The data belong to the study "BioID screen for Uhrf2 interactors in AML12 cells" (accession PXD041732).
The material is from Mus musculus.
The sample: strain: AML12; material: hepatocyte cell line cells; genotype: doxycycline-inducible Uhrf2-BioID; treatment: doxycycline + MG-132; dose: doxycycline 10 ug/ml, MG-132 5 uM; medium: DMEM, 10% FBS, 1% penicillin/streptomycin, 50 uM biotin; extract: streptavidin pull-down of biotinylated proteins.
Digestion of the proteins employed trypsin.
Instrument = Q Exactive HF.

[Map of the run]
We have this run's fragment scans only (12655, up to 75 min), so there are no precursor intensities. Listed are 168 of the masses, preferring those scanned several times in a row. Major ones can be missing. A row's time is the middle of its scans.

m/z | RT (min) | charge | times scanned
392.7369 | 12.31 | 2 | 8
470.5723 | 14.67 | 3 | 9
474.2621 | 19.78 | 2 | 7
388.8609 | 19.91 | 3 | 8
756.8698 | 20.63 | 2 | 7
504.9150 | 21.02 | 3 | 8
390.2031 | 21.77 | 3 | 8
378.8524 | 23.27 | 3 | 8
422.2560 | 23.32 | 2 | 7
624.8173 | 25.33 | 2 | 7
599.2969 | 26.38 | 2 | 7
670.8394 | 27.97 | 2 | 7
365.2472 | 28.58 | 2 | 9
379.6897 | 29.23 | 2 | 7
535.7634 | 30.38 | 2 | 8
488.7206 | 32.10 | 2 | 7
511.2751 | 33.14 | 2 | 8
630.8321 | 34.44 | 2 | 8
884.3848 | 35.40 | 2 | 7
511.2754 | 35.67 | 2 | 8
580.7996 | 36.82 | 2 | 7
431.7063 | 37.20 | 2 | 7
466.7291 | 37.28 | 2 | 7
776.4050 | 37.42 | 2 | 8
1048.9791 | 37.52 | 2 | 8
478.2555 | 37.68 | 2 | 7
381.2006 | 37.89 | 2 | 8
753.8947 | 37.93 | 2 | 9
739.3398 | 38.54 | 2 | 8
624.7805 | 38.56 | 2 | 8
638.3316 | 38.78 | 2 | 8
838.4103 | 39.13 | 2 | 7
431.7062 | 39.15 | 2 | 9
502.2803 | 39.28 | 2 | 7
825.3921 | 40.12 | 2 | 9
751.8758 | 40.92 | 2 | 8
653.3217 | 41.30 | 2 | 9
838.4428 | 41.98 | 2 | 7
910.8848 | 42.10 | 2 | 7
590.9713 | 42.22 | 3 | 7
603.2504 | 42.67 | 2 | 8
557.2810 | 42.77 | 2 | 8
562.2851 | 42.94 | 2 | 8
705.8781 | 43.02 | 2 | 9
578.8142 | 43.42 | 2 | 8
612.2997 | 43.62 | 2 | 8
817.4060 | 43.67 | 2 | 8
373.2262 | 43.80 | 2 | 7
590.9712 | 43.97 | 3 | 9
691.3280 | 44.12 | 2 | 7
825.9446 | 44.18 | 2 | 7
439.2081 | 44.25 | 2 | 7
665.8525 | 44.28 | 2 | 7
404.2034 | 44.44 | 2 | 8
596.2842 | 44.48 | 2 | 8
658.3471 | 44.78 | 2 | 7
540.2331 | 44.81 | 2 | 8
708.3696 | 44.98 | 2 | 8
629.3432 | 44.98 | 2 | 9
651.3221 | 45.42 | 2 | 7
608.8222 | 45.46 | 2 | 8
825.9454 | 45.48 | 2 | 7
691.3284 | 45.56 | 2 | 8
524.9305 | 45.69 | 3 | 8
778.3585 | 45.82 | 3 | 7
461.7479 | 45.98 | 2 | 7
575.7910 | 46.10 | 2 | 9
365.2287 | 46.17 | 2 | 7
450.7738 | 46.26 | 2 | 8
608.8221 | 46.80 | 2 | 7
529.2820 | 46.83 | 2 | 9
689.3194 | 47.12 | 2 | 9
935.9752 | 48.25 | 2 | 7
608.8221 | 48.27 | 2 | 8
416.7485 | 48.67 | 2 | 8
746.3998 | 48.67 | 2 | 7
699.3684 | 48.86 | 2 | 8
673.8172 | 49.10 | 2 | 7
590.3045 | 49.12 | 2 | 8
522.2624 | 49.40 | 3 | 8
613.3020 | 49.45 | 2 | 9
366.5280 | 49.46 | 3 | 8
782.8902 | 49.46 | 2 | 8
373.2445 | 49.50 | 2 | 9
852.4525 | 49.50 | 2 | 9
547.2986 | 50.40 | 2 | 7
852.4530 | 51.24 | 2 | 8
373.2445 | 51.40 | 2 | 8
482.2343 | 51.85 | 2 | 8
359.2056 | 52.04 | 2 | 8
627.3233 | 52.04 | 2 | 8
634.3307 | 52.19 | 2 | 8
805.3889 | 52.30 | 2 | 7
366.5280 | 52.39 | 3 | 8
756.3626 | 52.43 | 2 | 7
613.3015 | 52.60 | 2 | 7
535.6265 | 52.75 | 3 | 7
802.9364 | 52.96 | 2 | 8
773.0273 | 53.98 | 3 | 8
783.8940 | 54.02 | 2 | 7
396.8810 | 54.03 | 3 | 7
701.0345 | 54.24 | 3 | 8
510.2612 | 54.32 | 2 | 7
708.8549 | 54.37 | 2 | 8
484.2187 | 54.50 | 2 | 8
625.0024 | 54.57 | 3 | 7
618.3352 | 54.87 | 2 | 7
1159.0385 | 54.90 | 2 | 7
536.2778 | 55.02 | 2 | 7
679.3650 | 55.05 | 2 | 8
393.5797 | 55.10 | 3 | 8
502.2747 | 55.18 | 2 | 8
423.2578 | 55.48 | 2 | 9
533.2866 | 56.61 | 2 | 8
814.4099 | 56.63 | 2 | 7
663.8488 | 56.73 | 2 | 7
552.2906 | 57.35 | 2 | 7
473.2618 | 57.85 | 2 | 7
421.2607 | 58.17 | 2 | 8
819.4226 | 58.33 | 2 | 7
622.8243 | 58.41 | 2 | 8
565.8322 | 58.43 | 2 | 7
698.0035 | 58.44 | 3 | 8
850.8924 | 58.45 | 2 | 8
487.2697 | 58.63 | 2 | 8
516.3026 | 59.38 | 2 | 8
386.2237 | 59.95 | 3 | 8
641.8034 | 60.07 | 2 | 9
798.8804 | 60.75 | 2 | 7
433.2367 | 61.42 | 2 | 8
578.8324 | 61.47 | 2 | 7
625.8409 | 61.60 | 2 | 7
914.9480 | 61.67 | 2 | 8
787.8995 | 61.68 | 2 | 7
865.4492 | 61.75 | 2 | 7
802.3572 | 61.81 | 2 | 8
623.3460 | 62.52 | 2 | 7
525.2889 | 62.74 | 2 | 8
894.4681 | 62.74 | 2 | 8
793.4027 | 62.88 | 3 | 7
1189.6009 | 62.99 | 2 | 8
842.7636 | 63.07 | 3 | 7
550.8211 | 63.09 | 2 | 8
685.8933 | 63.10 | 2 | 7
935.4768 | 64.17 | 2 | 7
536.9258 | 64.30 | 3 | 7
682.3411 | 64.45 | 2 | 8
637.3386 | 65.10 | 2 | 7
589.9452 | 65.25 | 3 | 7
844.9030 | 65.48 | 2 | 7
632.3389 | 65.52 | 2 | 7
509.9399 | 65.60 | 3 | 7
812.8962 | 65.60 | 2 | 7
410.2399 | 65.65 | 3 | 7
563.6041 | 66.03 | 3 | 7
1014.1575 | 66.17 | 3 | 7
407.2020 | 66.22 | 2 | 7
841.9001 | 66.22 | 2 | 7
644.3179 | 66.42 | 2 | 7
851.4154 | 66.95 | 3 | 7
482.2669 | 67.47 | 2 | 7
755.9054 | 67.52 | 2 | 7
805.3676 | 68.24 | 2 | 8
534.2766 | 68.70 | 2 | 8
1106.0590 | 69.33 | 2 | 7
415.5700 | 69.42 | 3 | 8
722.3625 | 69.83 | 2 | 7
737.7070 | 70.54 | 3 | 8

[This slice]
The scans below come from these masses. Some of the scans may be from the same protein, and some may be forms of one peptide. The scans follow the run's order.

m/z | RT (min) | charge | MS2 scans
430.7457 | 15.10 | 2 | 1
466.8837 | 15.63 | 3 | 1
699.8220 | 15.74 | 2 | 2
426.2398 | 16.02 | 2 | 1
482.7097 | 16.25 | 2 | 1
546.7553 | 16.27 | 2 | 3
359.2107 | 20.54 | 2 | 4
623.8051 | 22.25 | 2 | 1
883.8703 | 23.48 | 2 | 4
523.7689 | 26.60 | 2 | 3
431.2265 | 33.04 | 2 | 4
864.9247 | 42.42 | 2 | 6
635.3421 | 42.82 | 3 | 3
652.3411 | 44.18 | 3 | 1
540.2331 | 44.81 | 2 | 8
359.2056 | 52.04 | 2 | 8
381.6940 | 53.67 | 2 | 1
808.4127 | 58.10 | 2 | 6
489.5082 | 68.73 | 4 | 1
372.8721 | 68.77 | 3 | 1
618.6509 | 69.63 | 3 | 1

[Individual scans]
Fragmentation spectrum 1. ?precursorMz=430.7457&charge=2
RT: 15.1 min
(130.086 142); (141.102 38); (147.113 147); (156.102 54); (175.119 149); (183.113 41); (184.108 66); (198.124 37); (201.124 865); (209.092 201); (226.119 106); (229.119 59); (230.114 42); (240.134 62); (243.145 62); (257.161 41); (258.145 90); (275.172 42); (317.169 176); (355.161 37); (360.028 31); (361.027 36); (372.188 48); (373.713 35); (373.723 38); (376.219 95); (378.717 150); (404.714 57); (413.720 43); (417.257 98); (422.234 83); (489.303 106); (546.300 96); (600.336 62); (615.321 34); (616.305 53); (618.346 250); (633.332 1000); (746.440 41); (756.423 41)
Marked peaks: y1-NH3 at 130.086, y1 at 147.113, b2-NH3 at 226.119, b2 at 243.145, y2-H2O at 257.161, y2-NH3 at 258.145, y2 at 275.172, b3-NH3 at 355.161, b3 at 372.188, y6^2 at 373.723, y3 at 376.219, parent-NH3^2 at 422.234, y4 at 489.303, y5-H2O at 600.336, y5 at 618.346, y6 at 746.440
Top candidate: NKELTQK
Conf.: confident, 99%

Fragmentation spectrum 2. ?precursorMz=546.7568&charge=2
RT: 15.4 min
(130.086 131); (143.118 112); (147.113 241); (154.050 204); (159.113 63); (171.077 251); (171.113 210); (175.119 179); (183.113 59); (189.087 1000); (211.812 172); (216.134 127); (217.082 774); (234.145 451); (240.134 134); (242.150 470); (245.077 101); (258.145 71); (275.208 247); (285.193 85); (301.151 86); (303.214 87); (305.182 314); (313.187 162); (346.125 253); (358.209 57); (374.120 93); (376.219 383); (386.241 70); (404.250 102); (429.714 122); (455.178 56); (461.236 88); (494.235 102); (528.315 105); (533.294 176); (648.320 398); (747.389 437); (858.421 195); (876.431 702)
Marked peaks: y1-NH3 at 130.086, y1 at 147.113, a2 at 189.087, b2 at 217.082, int. DE at 245.077, y4-H2O^2 at 258.145, y2 at 275.208, b3 at 346.125, int. DEE at 374.120, y3-H2O at 386.241, y3 at 404.250, y7-H2O^2 at 429.714, y8-H2O^2 at 494.235, y4 at 533.294, y5 at 648.320, y6 at 747.389, y7-H2O at 858.421, y7 at 876.431
Top candidate: SEEVDEEKK
Conf.: confident, 99%

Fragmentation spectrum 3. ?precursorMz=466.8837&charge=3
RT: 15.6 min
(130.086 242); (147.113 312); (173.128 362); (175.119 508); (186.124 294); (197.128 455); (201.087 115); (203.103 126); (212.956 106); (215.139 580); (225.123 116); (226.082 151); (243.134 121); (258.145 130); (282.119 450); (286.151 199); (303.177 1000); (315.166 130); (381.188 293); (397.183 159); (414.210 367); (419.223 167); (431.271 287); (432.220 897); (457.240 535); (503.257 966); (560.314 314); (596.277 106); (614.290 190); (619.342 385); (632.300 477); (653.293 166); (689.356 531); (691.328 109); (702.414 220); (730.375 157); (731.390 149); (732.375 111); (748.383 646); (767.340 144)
Marked peaks: y1 at 175.119, int. EA at 201.087, b3 at 282.119, y2-NH3 at 286.151, y2 at 303.177, int. VSQ at 315.166, b4 at 381.188, y3-H2O at 414.210, y3 at 432.220, y4 at 503.257, b6 at 596.277, y5-H2O at 614.290, y5 at 632.300, b7 at 653.293, b8 at 767.340
Top candidate: GSHVSQGNEAEQR
Conf.: confident, 99%

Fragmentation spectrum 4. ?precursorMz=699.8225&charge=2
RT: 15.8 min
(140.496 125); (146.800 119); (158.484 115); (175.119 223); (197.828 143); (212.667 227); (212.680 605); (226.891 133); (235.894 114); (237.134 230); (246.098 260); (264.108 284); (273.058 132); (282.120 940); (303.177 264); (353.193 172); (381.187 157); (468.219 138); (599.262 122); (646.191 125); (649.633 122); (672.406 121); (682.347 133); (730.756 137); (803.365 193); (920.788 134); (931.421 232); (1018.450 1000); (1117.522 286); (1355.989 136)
The same neutral mass as scan 3, at another charge and at about the same time. Recurring here: scan 3's b3, b4, y1 and y2.
Marked peaks: y1 at 175.119, int. HV at 237.134, b3-H2O at 264.108, b3 at 282.120, y2 at 303.177, a4 at 353.193, b4 at 381.187, b5 at 468.219, y7 at 803.365, y8 at 931.421, y9 at 1018.450, y10 at 1117.522
Top candidate: GSHVSQGNEAEQR
Conf.: confident, 99%

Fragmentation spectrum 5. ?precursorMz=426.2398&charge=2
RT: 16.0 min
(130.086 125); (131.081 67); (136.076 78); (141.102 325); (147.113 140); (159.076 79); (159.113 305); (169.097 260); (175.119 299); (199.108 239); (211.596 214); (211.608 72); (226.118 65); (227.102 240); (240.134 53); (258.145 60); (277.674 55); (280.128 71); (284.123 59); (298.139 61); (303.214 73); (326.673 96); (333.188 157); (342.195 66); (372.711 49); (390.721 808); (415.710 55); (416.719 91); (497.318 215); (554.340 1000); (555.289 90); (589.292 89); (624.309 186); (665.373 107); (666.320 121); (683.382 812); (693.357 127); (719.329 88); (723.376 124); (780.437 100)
Marked peaks: y1-NH3 at 130.086, a2 at 141.102, y1 at 147.113, b2 at 169.097, int. PE-CO at 199.108, int. PE at 227.102, y5^2 at 277.674, b3-H2O at 280.128, int. PEG at 284.123, b3 at 298.139, y2 at 303.214, y6-H2O^2 at 333.188, y6^2 at 342.195, y7^2 at 390.721, y4 at 497.318, y5 at 554.340, y6-H2O at 665.373, y6 at 683.382, y7 at 780.437
Top candidate: APEGPPRK
Conf.: confident, 99%

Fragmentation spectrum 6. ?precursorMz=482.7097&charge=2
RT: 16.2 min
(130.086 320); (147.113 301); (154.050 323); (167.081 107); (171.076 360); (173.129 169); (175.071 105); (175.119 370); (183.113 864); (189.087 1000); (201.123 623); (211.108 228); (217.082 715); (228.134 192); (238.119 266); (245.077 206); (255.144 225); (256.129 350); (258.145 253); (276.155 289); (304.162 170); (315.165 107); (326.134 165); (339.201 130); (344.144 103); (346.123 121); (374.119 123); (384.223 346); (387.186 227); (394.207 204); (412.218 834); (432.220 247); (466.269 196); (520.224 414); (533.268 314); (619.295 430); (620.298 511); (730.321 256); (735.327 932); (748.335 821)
Relative to scan 2, the neutral mass is about 128.09 Da lighter. The peaks in common include that scan's b2, b3 and y1. Shifted by that mass: scan 2's y3 to 276.155 (y2 here), y5 to 520.224 (y4 here), y6 to 619.295 (y5 here), y7 to 748.335 (y6 here).
Marked peaks: y1-NH3 at 130.086, y1 at 147.113, a2 at 189.087, b2 at 217.082, y2-H2O at 258.145, y2 at 276.155, int. EVD-H2O at 326.134, int. EVD at 344.144, b3 at 346.123, int. DEE at 374.119, y3-H2O at 387.186, y4 at 520.224, y5 at 619.295, y6-H2O at 730.321, y6 at 748.335
Top candidate: SEEVDEEK
Conf.: confident, 99%

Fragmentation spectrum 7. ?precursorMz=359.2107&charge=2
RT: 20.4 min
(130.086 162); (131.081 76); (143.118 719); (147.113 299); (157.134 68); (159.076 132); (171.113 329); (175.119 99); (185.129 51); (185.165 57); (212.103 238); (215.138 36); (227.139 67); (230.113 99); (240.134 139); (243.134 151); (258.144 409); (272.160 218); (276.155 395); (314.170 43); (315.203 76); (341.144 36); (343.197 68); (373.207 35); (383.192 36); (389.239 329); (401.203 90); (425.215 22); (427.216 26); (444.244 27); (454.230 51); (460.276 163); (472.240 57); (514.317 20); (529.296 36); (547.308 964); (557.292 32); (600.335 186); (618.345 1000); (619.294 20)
Marked peaks: y1-NH3 at 130.086, int. AS-CO at 131.081, a2 at 143.118, y1 at 147.113, int. AL-CO at 157.134, int. AS at 159.076, b2 at 171.113, int. AL at 185.129, int. ASA-H2O at 212.103, int. LE-CO at 215.138, int. ASA at 230.113, b3-H2O at 240.134, int. LE at 243.134, b3 at 258.144, int. SAL at 272.160, y2 at 276.155, int. ALE at 314.170, int. ASAL at 343.197, y3 at 389.239, int. SALE at 401.203, y4 at 460.276, y5-H2O at 529.296, y5 at 547.308, y6-H2O at 600.335, y6 at 618.345
Top candidate: VASALEK
Conf.: confident, 99%

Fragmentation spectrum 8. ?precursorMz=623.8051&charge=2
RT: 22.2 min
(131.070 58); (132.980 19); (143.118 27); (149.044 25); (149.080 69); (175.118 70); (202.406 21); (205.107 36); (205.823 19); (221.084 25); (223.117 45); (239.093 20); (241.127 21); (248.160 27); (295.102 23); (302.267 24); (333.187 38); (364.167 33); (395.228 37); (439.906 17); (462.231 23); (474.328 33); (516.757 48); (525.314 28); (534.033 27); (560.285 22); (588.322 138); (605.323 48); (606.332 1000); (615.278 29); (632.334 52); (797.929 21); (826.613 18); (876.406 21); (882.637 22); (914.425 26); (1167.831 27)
Marked peaks: y1 at 175.118, y3 at 333.187, y4 at 462.231, y9^2 at 516.757, b5 at 615.278, y6 at 632.334, y8 at 876.406, b8 at 914.425
Top candidate: VDREDGIEGTR
Conf.: fairly confident, 90%

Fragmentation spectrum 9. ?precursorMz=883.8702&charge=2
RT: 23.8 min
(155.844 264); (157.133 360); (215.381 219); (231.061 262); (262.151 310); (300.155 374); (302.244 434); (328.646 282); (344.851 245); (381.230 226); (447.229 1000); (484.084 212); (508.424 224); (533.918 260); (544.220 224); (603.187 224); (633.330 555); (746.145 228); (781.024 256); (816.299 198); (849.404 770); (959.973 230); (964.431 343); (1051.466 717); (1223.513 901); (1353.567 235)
Marked peaks: a2 at 157.133, int. DD at 231.061, y2 at 262.151, b3 at 300.155, y4 at 447.229, b5 at 544.220, y6 at 633.330, y8 at 849.404, y9 at 964.431, y10 at 1051.466, y12 at 1223.513
Top candidate: LADDEGDSDSESVGQSR
Conf.: confident, 99%

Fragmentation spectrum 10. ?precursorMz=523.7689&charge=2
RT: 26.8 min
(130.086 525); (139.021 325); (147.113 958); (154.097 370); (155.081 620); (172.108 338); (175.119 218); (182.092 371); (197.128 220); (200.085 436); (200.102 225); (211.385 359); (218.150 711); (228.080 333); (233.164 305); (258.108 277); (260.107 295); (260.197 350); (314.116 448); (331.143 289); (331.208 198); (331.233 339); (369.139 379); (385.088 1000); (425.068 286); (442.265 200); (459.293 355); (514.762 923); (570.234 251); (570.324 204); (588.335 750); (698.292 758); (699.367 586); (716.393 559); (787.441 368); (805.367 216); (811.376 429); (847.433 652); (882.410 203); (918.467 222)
Marked peaks: y1-NH3 at 130.086, y1 at 147.113, a2 at 172.108, b2-H2O at 182.092, b2 at 200.102, y2 at 218.150, int. QE at 258.108, int. MQ at 260.107, b3-NH3 at 314.116, b3 at 331.143, y3 at 331.233, y4-NH3 at 442.265, y4 at 459.293, parent-H2O^2 at 514.762, b5-H2O at 570.234, y5-H2O at 570.324, y5 at 588.335, b6-H2O at 698.292, y6-NH3 at 699.367, y6 at 716.393, b7-H2O at 811.376, y7 at 847.433, b8-H2O at 882.410, y8 at 918.467
Top candidate: QAMQEQLAK
Conf.: confident, 99%

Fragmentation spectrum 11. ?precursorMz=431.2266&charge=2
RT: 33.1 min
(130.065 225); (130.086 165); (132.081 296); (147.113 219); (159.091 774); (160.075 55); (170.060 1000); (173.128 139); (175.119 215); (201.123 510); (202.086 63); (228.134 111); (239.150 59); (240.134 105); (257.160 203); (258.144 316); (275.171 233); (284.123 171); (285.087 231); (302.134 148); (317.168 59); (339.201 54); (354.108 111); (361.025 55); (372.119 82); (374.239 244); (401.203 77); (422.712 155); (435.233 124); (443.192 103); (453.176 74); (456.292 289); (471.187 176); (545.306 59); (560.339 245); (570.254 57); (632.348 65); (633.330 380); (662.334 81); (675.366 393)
Marked peaks: y1-NH3 at 130.086, y1 at 147.113, immonium W at 159.091, y2-H2O at 257.160, y2-NH3 at 258.144, y2 at 275.171, int. DSV-H2O at 284.123, int. DSV at 302.134, y3 at 374.239, int. DSVV at 401.203, parent-NH3^2 at 422.712, y5 at 560.339, y6 at 675.366
Top candidate: WDSVVQK
Conf.: confident, 99%

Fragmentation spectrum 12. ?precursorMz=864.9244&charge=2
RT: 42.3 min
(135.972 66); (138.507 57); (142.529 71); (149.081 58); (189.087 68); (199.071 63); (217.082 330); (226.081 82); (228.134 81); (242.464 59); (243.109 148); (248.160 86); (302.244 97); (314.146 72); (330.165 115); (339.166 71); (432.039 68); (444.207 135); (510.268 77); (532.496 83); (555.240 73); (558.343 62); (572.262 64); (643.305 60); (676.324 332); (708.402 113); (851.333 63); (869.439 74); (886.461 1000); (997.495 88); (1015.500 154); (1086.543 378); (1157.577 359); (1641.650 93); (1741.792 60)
Marked peaks: a2 at 189.087, b2-H2O at 199.071, b2 at 217.082, int. LN at 228.134, int. NQ at 243.109, y2 at 248.160, int. NQA at 314.146, b3 at 330.165, b4 at 444.207, int. PLGNQ at 510.268, b5-NH3 at 555.240, b5 at 572.262, b6 at 643.305, y6 at 676.324, y8-NH3 at 869.439, y8 at 886.461, y9-H2O at 997.495, y9 at 1015.500, y10 at 1086.543, y11 at 1157.577
Top candidate: SELNQAAEPLGNQETK
Conf.: confident, 99%

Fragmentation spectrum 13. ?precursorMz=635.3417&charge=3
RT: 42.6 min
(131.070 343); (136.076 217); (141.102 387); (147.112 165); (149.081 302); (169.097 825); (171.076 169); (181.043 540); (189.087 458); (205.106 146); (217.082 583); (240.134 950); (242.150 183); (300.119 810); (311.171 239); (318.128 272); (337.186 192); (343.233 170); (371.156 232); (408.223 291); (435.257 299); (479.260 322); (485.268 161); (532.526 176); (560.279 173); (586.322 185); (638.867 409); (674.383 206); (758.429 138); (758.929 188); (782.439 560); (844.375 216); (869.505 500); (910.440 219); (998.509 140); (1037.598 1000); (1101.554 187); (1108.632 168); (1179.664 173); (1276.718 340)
Marked peaks: int. AP-CO at 141.102, y1 at 147.112, int. AP at 169.097, a2 at 189.087, b2 at 217.082, int. APA at 240.134, b3-H2O at 300.119, int. APAA at 311.171, b3 at 318.128, int. PAAP at 337.186, y3 at 343.233, b4-H2O at 371.156, int. PAAPA at 408.223, y8^2 at 435.257, int. PAAPAA at 479.260, y13^2 at 638.867, y14^2 at 674.383, y16^2 at 758.429, y16^2 13C at 758.929, y8 at 869.505, y10 at 1037.598, y11 at 1108.632, y12 at 1179.664, y13 at 1276.718
Top candidate: SETAPAAPAAPAPAEKTPVK
Conf.: confident, 99%

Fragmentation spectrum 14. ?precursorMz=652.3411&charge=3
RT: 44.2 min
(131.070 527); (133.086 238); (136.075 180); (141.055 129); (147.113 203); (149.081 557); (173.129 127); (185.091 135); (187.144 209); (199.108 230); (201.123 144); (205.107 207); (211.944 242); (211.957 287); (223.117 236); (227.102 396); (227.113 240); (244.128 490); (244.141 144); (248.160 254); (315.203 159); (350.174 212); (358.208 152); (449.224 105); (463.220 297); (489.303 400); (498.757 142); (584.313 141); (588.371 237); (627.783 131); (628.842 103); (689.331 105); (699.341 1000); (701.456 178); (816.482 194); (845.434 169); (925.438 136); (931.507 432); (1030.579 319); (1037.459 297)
Marked peaks: y1 at 147.113, int. PE-CO at 199.108, int. PE at 227.102, b2-NH3 at 227.113, int. KD at 244.128, b2 at 244.141, y2 at 248.160, b6^2 at 350.174, y3-H2O at 358.208, b8^2 at 463.220, y4 at 489.303, b5 at 584.313, y5 at 588.371, b11^2 at 627.783, y11^2 at 628.842, b6 at 699.341, y6 at 701.456, y7 at 816.482, b8 at 925.438, y8 at 931.507, y9 at 1030.579
Top candidate: SRPKDDPEVDDLVLQTK
Conf.: confident, 99%

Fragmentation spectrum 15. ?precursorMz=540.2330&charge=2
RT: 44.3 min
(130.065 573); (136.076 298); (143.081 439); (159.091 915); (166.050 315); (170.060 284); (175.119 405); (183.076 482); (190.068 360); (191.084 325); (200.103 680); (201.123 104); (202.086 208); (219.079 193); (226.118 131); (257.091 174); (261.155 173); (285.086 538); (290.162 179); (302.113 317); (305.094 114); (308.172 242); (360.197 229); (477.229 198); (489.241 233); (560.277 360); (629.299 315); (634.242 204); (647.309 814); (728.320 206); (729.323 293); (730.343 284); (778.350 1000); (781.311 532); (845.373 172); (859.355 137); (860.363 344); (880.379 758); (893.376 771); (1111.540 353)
Marked peaks: immonium W at 159.091, y1 at 175.119, b2 at 302.113, y3 at 360.197, y4 at 489.241, y5 at 560.277, y6-H2O at 629.299, y6 at 647.309, y7 at 778.350, y8 at 893.376
Top candidate: WDMSAENAR
Conf.: confident, 99%

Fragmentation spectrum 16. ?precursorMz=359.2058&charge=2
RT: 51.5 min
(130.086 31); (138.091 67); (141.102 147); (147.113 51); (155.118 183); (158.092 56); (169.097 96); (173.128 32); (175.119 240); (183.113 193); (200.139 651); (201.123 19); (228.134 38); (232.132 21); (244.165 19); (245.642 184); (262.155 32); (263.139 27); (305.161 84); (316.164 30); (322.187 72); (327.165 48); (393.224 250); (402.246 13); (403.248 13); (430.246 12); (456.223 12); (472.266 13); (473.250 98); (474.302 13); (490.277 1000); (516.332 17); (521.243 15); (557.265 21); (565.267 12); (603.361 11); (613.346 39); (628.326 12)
Marked peaks: no ion series assigned
Top candidate: unassigned

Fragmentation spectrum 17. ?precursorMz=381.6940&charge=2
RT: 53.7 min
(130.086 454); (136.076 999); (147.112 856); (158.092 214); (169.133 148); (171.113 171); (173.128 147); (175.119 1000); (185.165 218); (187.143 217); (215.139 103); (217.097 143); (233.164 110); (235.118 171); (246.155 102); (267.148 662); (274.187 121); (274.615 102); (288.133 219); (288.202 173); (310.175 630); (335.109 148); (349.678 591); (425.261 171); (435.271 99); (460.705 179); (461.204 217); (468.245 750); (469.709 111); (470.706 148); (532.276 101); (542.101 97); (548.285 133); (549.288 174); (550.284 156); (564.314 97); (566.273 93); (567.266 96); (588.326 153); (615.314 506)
Marked peaks: no ion series assigned
Top candidate: unassigned

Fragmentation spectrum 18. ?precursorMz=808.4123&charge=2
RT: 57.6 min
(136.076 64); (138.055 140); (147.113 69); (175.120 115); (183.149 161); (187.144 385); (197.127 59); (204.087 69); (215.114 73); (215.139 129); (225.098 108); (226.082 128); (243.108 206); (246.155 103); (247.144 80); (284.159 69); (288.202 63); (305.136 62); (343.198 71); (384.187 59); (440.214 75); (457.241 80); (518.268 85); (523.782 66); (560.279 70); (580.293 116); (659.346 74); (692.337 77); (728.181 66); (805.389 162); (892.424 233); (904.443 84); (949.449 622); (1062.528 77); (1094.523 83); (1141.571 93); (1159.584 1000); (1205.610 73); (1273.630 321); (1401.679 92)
Marked peaks: y1 at 175.120, a2 at 187.144, b2-H2O at 197.127, int. QN-CO at 215.114, b2 at 215.139, int. QN at 243.108, b3 at 343.198, b4-NH3 at 440.214, b4 at 457.241, y4 at 518.268, y10^2 at 580.293, y12-H2O^2 at 692.337, y6 at 805.389, y7 at 892.424, y8 at 949.449, y9 at 1062.528, y10-H2O at 1141.571, y10 at 1159.584, y11 at 1273.630, y12 at 1401.679
Top candidate: TIQNPIGSTWNTQR
Conf.: confident, 99%

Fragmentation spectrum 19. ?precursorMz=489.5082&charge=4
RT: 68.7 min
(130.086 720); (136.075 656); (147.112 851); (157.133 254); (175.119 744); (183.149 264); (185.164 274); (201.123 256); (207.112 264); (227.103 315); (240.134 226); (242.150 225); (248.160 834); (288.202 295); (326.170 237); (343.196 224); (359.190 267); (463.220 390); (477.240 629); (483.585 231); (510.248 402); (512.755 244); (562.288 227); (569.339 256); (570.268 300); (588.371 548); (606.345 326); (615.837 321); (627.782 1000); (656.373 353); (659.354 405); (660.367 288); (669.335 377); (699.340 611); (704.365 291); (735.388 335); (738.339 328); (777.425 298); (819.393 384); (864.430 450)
The same neutral mass as scan 14, at another charge, but 25 min later. Recurring here: scan 14's b6, b8^2, b11^2, y1, y2 and y5.
Marked peaks: y1-NH3 at 130.086, y1 at 147.112, y2 at 248.160, int. PEV at 326.170, y3-NH3 at 359.190, b8^2 at 463.220, b9^2 at 512.755, b10^2 at 570.268, y5 at 588.371, b11^2 at 627.782, b6 at 699.340
Top candidate: SRPKDDPEVDDLVLQTK
Conf.: confident, 99%
Apparently also in the isolation window: KVDMKEESSALTK (3+, m/z 489.26): b3 at 343.196, y6 at 606.345, y7 at 735.388, y8 at 864.430

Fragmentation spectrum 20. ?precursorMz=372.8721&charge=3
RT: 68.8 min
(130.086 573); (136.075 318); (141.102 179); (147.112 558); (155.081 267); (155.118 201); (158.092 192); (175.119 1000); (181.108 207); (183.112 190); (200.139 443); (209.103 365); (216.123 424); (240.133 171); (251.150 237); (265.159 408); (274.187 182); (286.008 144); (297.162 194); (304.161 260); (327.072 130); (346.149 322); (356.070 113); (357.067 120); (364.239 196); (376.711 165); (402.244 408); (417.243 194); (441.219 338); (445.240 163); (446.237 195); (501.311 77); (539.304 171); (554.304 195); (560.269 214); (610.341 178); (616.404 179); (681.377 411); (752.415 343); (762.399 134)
Marked peaks: y1-NH3 at 158.092, y1 at 175.119, a2 at 200.139, y2 at 274.187, y5-NH3^2 at 297.162, y7^2 at 376.711, y3 at 402.244, y8^2 at 445.240, y4 at 539.304, y5 at 610.341, y6 at 681.377, y7 at 752.415
Top candidate: NIHAAAHQVR
Conf.: confident, 99%

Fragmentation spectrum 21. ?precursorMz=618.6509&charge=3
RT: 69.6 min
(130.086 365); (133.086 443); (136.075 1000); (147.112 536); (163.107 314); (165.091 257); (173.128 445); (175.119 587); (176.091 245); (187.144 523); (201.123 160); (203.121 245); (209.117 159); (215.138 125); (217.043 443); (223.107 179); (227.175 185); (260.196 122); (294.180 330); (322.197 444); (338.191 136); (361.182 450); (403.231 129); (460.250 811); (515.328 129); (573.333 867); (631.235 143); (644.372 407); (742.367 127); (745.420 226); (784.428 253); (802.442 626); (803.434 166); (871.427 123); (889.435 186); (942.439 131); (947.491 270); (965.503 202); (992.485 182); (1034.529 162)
Marked peaks: no ion series assigned
Top candidate: unidentified

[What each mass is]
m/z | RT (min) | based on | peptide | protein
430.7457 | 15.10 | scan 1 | NKELTQK | Utp14a
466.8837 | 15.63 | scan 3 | GSHVSQGNEAEQR | Uimc1
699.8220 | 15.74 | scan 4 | GSHVSQGNEAEQR | Uimc1
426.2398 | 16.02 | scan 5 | APEGPPRK | Utp14a
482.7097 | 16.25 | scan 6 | SEEVDEEK | Baz1b
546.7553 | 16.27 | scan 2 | SEEVDEEKK | Baz1b
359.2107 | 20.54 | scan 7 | VASALEK | Baz1b
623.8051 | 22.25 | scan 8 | VDREDGIEGTR | Uimc1
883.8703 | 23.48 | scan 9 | LADDEGDSDSESVGQSR | Baz1b
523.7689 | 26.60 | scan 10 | QAMQEQLAK | Utp14a
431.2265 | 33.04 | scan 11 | WDSVVQK | Utp14a
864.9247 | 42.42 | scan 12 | SELNQAAEPLGNQETK | Utp14a
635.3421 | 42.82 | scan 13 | SETAPAAPAAPAPAEKTPVK | H1-4
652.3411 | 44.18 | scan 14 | SRPKDDPEVDDLVLQTK | Baz1b
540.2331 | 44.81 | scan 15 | WDMSAENAR | Baz1b
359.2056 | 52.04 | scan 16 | unknown | -
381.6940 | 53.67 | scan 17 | unknown | -
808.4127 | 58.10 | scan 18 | TIQNPIGSTWNTQR | Utp14a
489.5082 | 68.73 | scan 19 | SRPKDDPEVDDLVLQTK | Baz1b
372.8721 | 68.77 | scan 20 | NIHAAAHQVR | Utp14a (or a close relative)
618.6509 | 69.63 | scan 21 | unknown | -

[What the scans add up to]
- Scans 1, 5, 10, 11, 12, 18 and 20: 7 peptides of U3 small nucleolar RNA-associated protein 14 homolog A (Utp14a, Q640M1). These scans cover residues 144-150, 321-336, 432-447, 650-657, 671-680 and 695-708 of its 767 residues. 1 of the peptides could also come from a close relative.
- Scans 2, 6, 7, 9, 14, 15 and 19: 6 peptides of Tyrosine-protein kinase BAZ1B (Baz1b, Q9Z277). These scans cover residues 1130-1138, 1145-1151, 1178-1186, 1315-1331 and 1457-1473 of its 1479 residues.
- Scans 3, 4 and 8: 2 peptides of BRCA1-A complex subunit RAP80 (Uimc1, Q5U5Q9). These scans cover residues 167-179 and 596-606 of its 727 residues.